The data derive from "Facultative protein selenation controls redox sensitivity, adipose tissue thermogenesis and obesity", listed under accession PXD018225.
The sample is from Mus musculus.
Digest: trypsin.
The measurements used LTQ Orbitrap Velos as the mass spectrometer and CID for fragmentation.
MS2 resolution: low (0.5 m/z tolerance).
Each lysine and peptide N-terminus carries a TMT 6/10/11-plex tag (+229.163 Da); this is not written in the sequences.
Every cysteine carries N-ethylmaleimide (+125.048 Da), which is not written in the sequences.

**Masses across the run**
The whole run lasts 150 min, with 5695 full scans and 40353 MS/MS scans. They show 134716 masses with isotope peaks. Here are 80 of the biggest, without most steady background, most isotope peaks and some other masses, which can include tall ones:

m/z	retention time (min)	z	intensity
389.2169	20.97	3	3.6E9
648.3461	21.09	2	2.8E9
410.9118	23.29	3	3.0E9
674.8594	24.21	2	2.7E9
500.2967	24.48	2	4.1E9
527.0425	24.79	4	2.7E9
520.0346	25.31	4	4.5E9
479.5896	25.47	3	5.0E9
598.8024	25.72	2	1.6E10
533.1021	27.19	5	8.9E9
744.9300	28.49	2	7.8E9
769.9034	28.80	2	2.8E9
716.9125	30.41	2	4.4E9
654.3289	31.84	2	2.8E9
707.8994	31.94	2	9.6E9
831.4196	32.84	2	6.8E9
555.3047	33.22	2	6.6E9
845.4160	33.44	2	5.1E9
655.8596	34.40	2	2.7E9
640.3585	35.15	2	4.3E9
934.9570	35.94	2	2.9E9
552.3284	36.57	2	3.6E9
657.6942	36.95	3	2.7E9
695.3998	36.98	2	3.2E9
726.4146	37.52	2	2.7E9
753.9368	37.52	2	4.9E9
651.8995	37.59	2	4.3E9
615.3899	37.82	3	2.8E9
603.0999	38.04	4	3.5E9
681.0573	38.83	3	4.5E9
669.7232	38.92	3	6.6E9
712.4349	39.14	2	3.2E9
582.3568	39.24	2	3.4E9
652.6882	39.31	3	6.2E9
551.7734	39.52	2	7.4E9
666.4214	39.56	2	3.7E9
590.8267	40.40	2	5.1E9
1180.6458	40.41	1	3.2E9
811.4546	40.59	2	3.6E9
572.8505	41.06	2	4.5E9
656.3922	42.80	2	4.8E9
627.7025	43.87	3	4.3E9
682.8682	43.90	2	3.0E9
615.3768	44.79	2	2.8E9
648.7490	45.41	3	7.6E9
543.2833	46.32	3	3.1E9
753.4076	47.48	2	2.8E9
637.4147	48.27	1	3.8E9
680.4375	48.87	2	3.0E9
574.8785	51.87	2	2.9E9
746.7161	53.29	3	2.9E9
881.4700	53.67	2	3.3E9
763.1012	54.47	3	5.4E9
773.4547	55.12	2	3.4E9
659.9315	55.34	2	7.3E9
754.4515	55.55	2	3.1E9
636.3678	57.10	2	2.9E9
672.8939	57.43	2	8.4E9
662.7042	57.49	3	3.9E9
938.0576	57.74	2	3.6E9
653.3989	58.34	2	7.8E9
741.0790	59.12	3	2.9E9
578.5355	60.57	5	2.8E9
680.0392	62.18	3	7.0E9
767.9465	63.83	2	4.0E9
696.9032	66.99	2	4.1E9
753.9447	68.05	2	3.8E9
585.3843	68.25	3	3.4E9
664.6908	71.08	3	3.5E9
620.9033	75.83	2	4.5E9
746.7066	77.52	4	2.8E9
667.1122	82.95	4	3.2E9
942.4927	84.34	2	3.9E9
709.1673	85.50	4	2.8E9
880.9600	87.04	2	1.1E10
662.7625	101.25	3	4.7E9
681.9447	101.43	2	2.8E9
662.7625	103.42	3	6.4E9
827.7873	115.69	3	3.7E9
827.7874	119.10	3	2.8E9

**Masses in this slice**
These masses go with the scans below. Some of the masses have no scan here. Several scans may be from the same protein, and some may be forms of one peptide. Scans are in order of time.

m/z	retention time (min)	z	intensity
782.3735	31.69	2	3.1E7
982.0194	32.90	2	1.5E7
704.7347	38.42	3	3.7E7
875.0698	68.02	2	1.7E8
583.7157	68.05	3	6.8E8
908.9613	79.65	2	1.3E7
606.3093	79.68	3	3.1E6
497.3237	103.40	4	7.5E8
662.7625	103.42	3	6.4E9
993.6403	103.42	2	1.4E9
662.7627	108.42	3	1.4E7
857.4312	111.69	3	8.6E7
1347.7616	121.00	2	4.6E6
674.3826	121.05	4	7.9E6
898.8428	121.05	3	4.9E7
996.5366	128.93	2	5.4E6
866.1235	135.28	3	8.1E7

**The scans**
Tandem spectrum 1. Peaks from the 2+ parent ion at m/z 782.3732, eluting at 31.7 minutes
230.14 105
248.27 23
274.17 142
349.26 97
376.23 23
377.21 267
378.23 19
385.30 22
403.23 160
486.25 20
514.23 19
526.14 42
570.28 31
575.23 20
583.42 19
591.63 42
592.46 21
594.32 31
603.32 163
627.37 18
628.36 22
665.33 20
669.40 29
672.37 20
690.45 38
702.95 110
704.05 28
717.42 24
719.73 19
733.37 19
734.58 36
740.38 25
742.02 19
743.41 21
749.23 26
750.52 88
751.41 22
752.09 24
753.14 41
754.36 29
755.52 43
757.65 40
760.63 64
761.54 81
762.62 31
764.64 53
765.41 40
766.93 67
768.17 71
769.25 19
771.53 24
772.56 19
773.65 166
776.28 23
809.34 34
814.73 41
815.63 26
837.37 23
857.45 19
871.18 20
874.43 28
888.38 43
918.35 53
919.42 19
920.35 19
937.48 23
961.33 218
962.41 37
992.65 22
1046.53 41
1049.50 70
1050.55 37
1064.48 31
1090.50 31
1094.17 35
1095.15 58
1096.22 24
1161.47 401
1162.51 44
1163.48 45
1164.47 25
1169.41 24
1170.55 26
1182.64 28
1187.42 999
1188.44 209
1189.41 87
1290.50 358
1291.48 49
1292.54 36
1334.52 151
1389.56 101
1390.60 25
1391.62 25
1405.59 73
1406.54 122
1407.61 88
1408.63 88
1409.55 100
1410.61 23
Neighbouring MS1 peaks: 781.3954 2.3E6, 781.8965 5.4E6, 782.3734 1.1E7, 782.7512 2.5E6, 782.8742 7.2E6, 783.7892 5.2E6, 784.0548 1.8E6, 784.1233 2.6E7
Ion assignments: 274.17 (y2) | 403.23 (y3) | 874.43 (y6) | 961.33 (y7) | 1090.50 (y8) | 1187.42 (y9) | 377.21 (b1) | 603.32 (b3) | 690.45 (b4) | 918.35 (b5) | 1046.53 (b6) | 1161.47 (b7) | 1290.50 (b8) | 1389.56 (b9) | 628.36 (y5-H2O) | 1169.41 (y9-H2O) | 349.26 (a1) | 773.65 (parent-H2O++) | 378.23 (b1 13C) | 919.42 (b5 13C) | 962.41 (y7 13C) | 1162.51 (b7 13C) | 1188.44 (y9 13C) | 1291.48 (b8 13C) | 1390.60 (b9 13C)
First choice: FPESCQDEVR (confidence 99%)
From: Clustered mitochondria protein homolog (Cluh, Q5SW19)

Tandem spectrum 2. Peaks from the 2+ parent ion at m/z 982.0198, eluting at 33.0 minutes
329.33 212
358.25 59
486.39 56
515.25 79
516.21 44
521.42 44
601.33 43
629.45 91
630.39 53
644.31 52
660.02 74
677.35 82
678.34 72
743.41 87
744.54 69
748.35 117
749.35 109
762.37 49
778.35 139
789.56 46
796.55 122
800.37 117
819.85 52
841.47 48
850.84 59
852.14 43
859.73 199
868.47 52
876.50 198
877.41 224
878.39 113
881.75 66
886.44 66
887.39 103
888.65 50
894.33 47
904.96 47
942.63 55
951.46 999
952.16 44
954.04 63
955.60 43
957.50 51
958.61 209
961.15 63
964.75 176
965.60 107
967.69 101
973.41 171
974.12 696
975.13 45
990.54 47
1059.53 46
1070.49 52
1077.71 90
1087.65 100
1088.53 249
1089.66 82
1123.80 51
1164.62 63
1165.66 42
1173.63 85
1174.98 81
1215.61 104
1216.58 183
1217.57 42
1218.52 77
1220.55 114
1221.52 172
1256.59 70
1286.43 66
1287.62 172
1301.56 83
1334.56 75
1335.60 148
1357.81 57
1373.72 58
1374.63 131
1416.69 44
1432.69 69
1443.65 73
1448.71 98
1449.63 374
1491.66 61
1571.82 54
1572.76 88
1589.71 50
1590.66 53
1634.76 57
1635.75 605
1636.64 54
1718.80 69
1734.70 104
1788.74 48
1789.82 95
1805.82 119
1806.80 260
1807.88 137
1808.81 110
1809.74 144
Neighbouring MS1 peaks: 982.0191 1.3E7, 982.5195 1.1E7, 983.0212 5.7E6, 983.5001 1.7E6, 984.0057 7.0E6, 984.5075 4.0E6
Ion assignments: 677.35 (y6) | 748.35 (y7) | 876.50 (y8) | 1220.55 (y12) | 1334.56 (y13) | 1448.71 (y14) | 1634.76 (y15) | 329.33 (b1) | 515.25 (b2) | 629.45 (b3) | 743.41 (b4) | 800.37 (b5) | 887.39 (b6) | 1087.65 (b8) | 1215.61 (b9) | 1286.43 (b10) | 1373.72 (b11) | 1788.74 (b15) | 358.25 (y3-NH3) | 957.50 (b7-NH3) | 1070.49 (b8-NH3) | 1443.65 (b12-NH3) | 1571.82 (b13-NH3) | 601.33 (a3) | 1432.69 (a12)
First choice: VWNNGSSLQASSQLSR (confidence 99%)
From: Transcriptional repressor p66 alpha (Gatad2a, Q8CHY6)

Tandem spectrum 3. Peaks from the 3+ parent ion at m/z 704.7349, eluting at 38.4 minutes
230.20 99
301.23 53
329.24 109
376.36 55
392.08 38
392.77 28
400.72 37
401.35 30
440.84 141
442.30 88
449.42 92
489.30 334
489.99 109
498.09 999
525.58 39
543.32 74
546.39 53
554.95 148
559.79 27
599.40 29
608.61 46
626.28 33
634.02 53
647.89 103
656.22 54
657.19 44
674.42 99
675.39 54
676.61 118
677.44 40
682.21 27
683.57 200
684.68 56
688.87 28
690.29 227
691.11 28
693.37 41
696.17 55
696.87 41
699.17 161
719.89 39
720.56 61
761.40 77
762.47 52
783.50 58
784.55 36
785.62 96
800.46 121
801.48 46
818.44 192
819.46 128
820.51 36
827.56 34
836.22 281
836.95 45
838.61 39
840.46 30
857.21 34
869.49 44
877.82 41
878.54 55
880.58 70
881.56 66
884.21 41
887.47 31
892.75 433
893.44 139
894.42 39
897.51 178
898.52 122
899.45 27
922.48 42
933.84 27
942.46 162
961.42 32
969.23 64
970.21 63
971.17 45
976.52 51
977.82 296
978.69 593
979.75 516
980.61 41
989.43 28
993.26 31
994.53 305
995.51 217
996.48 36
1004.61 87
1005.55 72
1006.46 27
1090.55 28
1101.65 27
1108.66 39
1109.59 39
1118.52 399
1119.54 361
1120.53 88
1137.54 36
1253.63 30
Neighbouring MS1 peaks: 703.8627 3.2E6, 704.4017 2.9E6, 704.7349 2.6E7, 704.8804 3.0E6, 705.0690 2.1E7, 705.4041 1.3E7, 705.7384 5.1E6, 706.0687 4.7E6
Ion assignments: 376.36 (y1) | 800.46 (y5) | 897.51 (y6) | 449.42 (y6++) | 994.53 (y7) | 498.09 (y7++) | 1108.66 (y8) | 554.95 (y8++) | 676.61 (y10++) | 719.89 (y11++) | 785.62 (y12++) | 836.22 (y13++) | 892.75 (y14++) | 329.24 (b1) | 442.30 (b2) | 543.32 (b3) | 674.42 (b4) | 761.40 (b5) | 818.44 (b6) | 1004.61 (b7) | 1118.52 (b8) | 559.79 (b8++) | 301.23 (a1) | 647.89 (y9++ or b10-H2O++) | 675.39 (b4 13C) | 801.48 (y5 13C) | 819.46 (b6 13C) | 898.52 (y6 13C) | 995.51 (y7 13C)
First choice: VLTMSGWNPPPGNRK (confidence 99%)
From: Clustered mitochondria protein homolog (Cluh, Q5SW19)

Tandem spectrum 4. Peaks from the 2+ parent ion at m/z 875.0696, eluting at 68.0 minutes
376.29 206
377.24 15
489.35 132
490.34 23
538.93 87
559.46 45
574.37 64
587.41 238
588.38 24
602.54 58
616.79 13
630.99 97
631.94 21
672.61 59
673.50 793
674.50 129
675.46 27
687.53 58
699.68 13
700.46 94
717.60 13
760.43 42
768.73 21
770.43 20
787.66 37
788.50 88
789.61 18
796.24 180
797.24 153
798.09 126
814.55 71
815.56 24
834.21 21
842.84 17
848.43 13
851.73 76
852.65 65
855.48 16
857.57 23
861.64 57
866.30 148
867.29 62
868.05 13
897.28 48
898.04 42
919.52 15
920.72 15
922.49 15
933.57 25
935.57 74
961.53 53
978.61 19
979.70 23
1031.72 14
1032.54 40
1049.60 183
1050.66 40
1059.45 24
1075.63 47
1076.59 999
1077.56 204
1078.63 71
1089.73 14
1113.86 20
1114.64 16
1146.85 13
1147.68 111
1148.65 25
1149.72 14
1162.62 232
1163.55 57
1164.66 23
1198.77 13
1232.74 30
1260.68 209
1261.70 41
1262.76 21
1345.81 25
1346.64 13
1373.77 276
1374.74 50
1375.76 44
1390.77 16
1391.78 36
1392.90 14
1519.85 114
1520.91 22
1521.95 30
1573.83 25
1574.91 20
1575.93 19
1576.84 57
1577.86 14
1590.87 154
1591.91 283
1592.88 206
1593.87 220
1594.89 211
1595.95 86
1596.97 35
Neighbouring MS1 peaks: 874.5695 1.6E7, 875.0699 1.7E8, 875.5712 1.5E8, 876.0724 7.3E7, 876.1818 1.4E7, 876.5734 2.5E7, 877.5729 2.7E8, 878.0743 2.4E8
Ion assignments: 376.29 (y1) | 489.35 (y2) | 602.54 (y3) | 673.50 (y4) | 788.50 (y5) | 935.57 (y6) | 1049.60 (y7) | 1162.62 (y8) | 587.41 (b1) | 700.46 (b2) | 814.55 (b3) | 961.53 (b4) | 1076.59 (b5) | 538.93 (b5++) | 1147.68 (b6) | 1260.68 (b7) | 630.99 (b7++) | 1373.77 (b8) | 1032.54 (y7-NH3) | 559.46 (a1) | 672.61 (a2) | 933.57 (a4) | 1232.74 (a7) | 1345.81 (a8) | 866.30 (parent-H2O++) | 377.24 (y1 13C) | 490.34 (y2 13C) | 588.38 (b1 13C) | 674.50 (y4 13C) | 789.61 (y5 13C) | 815.56 (b3 13C) | 1050.66 (y7 13C) | 1077.56 (b5 13C) | 1148.65 (b6 13C) | 1163.55 (y8 13C) | 1261.70 (b7 13C) | 1374.74 (b8 13C)
First choice: KINFDALLK (confidence 99%)
From: Bax inhibitor 1 (Tmbim6, Q9D2C7)

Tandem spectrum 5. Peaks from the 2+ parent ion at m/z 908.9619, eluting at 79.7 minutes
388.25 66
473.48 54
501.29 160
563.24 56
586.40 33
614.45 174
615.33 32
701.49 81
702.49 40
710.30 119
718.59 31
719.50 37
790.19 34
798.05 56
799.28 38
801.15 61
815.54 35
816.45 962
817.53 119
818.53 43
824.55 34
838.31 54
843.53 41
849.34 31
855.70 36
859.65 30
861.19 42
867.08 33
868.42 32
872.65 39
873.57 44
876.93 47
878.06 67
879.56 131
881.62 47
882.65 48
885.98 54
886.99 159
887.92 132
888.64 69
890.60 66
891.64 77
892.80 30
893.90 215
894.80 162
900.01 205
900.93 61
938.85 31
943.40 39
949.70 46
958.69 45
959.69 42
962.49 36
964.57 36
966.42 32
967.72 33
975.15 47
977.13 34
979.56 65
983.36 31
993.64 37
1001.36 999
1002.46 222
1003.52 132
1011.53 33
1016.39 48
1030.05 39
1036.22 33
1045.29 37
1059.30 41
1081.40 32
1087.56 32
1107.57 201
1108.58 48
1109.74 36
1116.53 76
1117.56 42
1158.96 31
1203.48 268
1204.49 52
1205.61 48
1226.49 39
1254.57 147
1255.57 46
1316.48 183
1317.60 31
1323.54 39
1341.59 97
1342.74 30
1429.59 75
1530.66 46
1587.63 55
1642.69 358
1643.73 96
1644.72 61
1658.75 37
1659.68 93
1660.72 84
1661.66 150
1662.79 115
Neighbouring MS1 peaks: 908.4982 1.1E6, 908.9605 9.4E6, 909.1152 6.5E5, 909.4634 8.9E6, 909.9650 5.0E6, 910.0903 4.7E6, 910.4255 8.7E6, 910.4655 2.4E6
Ion assignments: 563.24 (y4) | 710.30 (y5) | 838.31 (y6) | 1001.36 (y7) | 1116.53 (y8) | 1203.48 (y9) | 1316.48 (y10) | 1429.59 (y11) | 1530.66 (y12) | 388.25 (b2) | 501.29 (b3) | 614.45 (b4) | 701.49 (b5) | 816.45 (b6) | 979.56 (b7) | 1107.57 (b8) | 1254.57 (b9) | 1341.59 (b10) | 1642.69 (b12) | 983.36 (y7-H2O) | 586.40 (a4) | 900.01 (parent-H2O++) | 615.33 (b4 13C) | 702.49 (b5 13C) | 817.53 (b6 13C) | 1002.46 (y7 13C) | 1108.58 (b8 13C) | 1117.56 (y8 13C) | 1204.49 (y9 13C) | 1255.57 (b9 13C) | 1317.60 (y10 13C) | 1342.74 (b10 13C) | 1643.73 (b12 13C)
First choice: GTLLSDYQFSWDR (confidence 99%)
From: Probable arginine--tRNA ligase, mitochondrial (Rars2, Q3U186)

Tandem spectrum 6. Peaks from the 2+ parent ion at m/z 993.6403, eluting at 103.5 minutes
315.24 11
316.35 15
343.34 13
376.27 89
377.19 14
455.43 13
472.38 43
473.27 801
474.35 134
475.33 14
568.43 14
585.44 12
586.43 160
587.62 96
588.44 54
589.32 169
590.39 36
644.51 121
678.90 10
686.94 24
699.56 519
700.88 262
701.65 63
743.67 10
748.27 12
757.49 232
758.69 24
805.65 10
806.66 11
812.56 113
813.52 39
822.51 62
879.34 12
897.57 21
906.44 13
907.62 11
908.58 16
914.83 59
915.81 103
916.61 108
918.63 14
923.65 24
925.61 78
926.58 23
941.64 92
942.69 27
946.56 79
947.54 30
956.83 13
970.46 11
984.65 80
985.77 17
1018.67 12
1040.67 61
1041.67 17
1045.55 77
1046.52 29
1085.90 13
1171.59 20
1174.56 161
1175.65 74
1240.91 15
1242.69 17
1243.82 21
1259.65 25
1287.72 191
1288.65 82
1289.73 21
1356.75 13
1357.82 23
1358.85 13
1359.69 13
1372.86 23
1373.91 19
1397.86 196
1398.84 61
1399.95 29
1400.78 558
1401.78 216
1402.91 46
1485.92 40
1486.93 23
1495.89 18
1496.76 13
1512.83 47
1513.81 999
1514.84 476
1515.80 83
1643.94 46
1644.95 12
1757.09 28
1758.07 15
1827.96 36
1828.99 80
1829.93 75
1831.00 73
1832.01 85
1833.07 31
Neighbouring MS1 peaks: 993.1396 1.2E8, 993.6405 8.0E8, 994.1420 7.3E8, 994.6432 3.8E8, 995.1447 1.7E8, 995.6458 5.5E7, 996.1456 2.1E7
Ion assignments: 376.27 (y1) | 473.27 (y2) | 586.43 (y3) | 812.56 (y5) | 941.64 (y6) | 1040.67 (y7) | 1397.86 (y8) | 1512.83 (y9) | 1643.94 (y10) | 822.51 (y10++) | 589.32 (b3) | 946.56 (b4) | 1045.55 (b5) | 1174.56 (b6) | 1287.72 (b7) | 644.51 (b7++) | 1400.78 (b8) | 700.88 (b8++) | 1513.81 (b9) | 923.65 (y6-H2O) | 1372.86 (a8) | 1485.92 (a9) | 699.56 (y4 or y8++) | 757.49 (b9++ or y9++) | 984.65 (parent-H2O++) | 377.19 (y1 13C) | 590.39 (b3 13C) | 813.52 (y5 13C) | 942.69 (y6 13C) | 947.54 (b4 13C) | 1041.67 (y7 13C) | 1046.52 (b5 13C) | 1175.65 (b6 13C) | 1288.65 (b7 13C) | 1398.84 (y8 13C) | 1401.78 (b8 13C) | 1514.84 (b9 13C) | 1644.95 (y10 13C)
First choice: LMDKVELLLPK (confidence 99%)
From: Mitochondrial pyruvate carrier 2 (Mpc2, Q9D023)

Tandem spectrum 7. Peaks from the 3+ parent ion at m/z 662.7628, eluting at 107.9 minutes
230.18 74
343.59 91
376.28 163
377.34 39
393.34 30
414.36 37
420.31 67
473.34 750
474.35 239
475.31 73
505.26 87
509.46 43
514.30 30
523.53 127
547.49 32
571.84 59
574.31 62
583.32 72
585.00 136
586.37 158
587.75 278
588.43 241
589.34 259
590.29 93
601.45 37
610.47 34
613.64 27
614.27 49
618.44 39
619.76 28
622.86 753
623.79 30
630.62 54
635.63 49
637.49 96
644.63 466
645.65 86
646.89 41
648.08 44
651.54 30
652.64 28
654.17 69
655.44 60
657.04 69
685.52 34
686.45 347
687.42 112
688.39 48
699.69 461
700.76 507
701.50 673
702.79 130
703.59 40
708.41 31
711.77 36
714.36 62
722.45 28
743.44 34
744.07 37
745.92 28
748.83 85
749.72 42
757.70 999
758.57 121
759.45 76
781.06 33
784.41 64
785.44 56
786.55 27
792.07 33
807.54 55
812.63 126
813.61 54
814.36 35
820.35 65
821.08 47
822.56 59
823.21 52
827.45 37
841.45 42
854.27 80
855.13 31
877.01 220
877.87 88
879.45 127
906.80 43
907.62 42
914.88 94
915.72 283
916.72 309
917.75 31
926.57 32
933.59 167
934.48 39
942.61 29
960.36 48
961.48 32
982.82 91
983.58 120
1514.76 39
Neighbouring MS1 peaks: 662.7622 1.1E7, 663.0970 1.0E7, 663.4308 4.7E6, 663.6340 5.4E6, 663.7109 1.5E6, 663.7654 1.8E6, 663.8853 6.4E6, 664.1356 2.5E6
Same neutral mass as scan 6, at another charge, but 4 min later. The peaks in common include scan 6's b3, b7++, b8++, y1, y2, y3, y5 and y10++.
Ion assignments: 376.28 (y1) | 473.34 (y2) | 586.37 (y3) | 812.63 (y5) | 699.69 (y8++) | 505.26 (y9+++) | 822.56 (y10++) | 589.34 (b3) | 523.53 (b5++) | 587.75 (b6++) | 644.63 (b7++) | 700.76 (b8++) | 757.70 (b9++) | 377.34 (y1 13C) | 590.29 (b3 13C) | 813.61 (y5 13C)
First choice: LMDKVELLLPK (confidence 98%)
From: Mitochondrial pyruvate carrier 2 (Mpc2, Q9D023)

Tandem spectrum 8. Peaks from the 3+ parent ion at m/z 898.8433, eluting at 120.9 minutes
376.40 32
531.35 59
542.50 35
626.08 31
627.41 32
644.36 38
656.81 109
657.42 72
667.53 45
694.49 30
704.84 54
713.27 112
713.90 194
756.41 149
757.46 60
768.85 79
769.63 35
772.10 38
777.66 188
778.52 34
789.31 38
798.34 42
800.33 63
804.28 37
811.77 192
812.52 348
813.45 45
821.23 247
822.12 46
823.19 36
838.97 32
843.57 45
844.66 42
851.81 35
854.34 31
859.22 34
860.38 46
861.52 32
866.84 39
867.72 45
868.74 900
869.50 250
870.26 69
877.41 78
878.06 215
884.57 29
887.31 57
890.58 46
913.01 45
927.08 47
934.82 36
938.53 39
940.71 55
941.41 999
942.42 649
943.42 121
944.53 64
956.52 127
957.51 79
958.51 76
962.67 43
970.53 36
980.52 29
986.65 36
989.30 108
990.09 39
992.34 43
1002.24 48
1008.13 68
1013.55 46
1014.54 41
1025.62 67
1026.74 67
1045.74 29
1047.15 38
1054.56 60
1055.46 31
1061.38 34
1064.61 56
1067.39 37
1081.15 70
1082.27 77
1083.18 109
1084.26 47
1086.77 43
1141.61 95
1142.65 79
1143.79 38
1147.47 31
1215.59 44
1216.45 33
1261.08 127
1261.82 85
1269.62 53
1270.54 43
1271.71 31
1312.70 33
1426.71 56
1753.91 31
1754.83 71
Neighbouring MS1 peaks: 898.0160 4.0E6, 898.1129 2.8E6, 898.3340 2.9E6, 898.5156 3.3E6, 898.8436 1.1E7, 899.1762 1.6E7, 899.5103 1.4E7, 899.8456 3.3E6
Ion assignments: 531.35 (y4) | 644.36 (y5) | 941.41 (y8) | 1054.56 (y9) | 1141.61 (y10) | 1269.62 (y11) | 843.57 (b6) | 956.52 (b7) | 1013.55 (b8) | 1312.70 (b11) | 656.81 (b11++) | 713.90 (b12++) | 777.66 (b13++) | 821.23 (b14++) | 1753.91 (b15) | 1261.08 (b22++) | 938.53 (b7-H2O) | 811.77 (b14-H2O++) | 868.74 (b15-H2O++) | 942.42 (y8 13C) | 957.51 (b7 13C) | 1055.46 (y9 13C) | 1142.65 (y10 13C) | 1270.54 (y11 13C)
First choice: ALQTLSLGGNQLQSIPAEIENLR (confidence 99%)
From: Leucine-rich repeat-containing protein 58 (Lrrc58, Q3UGP9)

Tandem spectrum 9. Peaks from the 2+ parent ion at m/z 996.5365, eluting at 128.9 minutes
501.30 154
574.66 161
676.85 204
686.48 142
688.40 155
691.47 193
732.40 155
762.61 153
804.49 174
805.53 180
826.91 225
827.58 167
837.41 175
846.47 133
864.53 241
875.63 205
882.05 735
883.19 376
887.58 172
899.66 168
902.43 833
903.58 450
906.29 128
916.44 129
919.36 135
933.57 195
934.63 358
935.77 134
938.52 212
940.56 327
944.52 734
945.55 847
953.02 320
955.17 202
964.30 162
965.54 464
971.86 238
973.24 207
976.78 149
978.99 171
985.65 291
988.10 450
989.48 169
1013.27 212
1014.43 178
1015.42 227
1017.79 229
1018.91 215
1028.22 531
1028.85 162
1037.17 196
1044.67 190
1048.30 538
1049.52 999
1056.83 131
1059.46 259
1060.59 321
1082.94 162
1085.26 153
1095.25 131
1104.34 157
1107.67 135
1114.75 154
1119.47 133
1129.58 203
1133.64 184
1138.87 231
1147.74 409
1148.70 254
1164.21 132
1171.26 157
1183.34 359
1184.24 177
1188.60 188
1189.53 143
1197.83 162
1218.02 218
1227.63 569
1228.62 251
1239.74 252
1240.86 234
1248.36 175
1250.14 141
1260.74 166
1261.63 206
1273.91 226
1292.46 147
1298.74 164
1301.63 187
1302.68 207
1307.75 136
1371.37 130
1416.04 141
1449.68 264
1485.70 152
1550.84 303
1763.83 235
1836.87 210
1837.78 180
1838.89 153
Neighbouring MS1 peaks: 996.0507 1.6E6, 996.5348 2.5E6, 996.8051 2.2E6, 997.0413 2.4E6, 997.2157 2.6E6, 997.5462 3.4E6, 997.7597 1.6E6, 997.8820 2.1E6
Ion assignments: 732.40 (y6) | 944.52 (y8) | 1059.46 (y9) | 1188.60 (y10) | 1301.63 (y11) | 691.47 (b5) | 804.49 (b6) | 933.57 (b7) | 1048.30 (b8) | 1147.74 (b9) | 1260.74 (b10) | 1129.58 (b9-H2O) | 1485.70 (b12-H2O) | 1148.70 (b9 13C) | 1189.53 (y10 13C)
First choice: GGVTFLEDVLNEVQSR (confidence 90%)
From: Probable arginine--tRNA ligase, mitochondrial (Rars2, Q3U186)

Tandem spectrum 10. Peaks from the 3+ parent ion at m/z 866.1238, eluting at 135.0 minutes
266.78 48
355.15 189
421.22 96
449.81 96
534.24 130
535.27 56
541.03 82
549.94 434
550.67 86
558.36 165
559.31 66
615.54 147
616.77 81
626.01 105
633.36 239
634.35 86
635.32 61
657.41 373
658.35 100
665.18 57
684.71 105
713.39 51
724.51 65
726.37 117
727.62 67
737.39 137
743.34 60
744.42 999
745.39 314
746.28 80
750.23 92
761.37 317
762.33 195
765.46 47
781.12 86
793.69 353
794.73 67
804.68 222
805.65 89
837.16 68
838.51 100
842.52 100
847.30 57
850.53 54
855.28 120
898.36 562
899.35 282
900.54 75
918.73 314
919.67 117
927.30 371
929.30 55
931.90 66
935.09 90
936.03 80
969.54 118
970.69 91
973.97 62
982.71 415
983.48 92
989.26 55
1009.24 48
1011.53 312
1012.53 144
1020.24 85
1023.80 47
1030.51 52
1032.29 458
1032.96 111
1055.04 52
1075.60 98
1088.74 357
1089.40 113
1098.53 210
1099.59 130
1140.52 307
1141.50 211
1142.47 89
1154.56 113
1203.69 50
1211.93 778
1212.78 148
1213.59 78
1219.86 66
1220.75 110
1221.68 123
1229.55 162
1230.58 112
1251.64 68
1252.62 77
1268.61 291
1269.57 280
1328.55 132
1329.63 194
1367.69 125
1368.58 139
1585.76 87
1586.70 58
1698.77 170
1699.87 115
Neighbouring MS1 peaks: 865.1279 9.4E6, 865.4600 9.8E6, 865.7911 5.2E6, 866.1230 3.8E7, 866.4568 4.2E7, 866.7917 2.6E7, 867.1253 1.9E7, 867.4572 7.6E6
Ion assignments: 421.22 (y3) | 534.24 (y4) | 633.36 (y5) | 761.37 (y6) | 898.36 (y7) | 449.81 (y7++) | 1011.53 (y8) | 1140.52 (y9) | 1268.61 (y10) | 1367.69 (y11) | 684.71 (y11++) | 750.23 (y12++) | 927.30 (y15++) | 1020.24 (y17++) | 558.36 (b3) | 657.41 (b4) | 744.42 (b5) | 969.54 (b7) | 1098.53 (b8) | 549.94 (b8++) | 1229.55 (b9) | 1328.55 (b10) | 1585.76 (b12) | 793.69 (b12++) | 1698.77 (b13) | 918.73 (b14++) | 982.71 (b15++) | 1032.29 (b16++) | 1088.74 (b17++) | 1154.56 (b18++) | 1211.93 (b19++) | 743.34 (y6-H2O) | 1251.64 (y10-NH3) | 726.37 (b5-H2O) | 535.27 (y4 13C) | 559.31 (b3 13C) | 634.35 (y5 13C) | 658.35 (b4 13C) | 745.39 (b5 13C) | 762.33 (y6 13C) | 899.35 (y7 13C) | 1012.53 (y8 13C) | 1099.59 (b8 13C) | 1141.50 (y9 13C) | 1230.58 (b9 13C) | 1269.57 (y10 13C) | 1586.70 (b12 13C) | 1699.87 (b13 13C)
First choice: SLQVSPQEMVQEIHQVLMDR (confidence 99%)
From: Clustered mitochondria protein homolog (Cluh, Q5SW19)

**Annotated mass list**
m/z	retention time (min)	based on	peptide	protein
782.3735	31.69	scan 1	FPESCQDEVR	Cluh
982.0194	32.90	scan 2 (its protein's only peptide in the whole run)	VWNNGSSLQASSQLSR	Gatad2a (rests on one peptide)
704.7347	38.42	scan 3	VLTMSGWNPPPGNRK	Cluh
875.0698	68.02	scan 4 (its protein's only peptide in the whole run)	KINFDALLK	Tmbim6 (rests on one peptide)
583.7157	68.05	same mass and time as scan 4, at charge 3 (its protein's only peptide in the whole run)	KINFDALLK	Tmbim6 (rests on one peptide)
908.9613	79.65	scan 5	GTLLSDYQFSWDR	Rars2
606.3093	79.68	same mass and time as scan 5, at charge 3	GTLLSDYQFSWDR	Rars2
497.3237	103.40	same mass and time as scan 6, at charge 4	LMDKVELLLPK	Mpc2
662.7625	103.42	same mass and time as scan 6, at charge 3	LMDKVELLLPK	Mpc2
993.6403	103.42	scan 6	LMDKVELLLPK	Mpc2
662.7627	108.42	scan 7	LMDKVELLLPK	Mpc2
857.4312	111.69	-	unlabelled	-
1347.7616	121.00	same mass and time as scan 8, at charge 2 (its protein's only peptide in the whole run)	ALQTLSLGGNQLQSIPAEIENLR	Lrrc58 (rests on one peptide)
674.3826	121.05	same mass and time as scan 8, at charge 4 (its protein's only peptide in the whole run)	ALQTLSLGGNQLQSIPAEIENLR	Lrrc58 (rests on one peptide)
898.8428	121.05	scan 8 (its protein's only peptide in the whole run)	ALQTLSLGGNQLQSIPAEIENLR	Lrrc58 (rests on one peptide)
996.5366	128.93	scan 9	GGVTFLEDVLNEVQSR	Rars2
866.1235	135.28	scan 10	SLQVSPQEMVQEIHQVLMDR	Cluh

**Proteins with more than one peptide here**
- Scans 1, 3 and 10: 3 peptides of Clustered mitochondria protein homolog (Cluh, Q5SW19). These scans cover residues 61-80, 217-231 and 730-739 of its 1315 residues.
- Scans 5 and 9: 2 peptides of Probable arginine--tRNA ligase, mitochondrial (Rars2, Q3U186). These scans cover residues 388-403 and 439-451 of its 578 residues.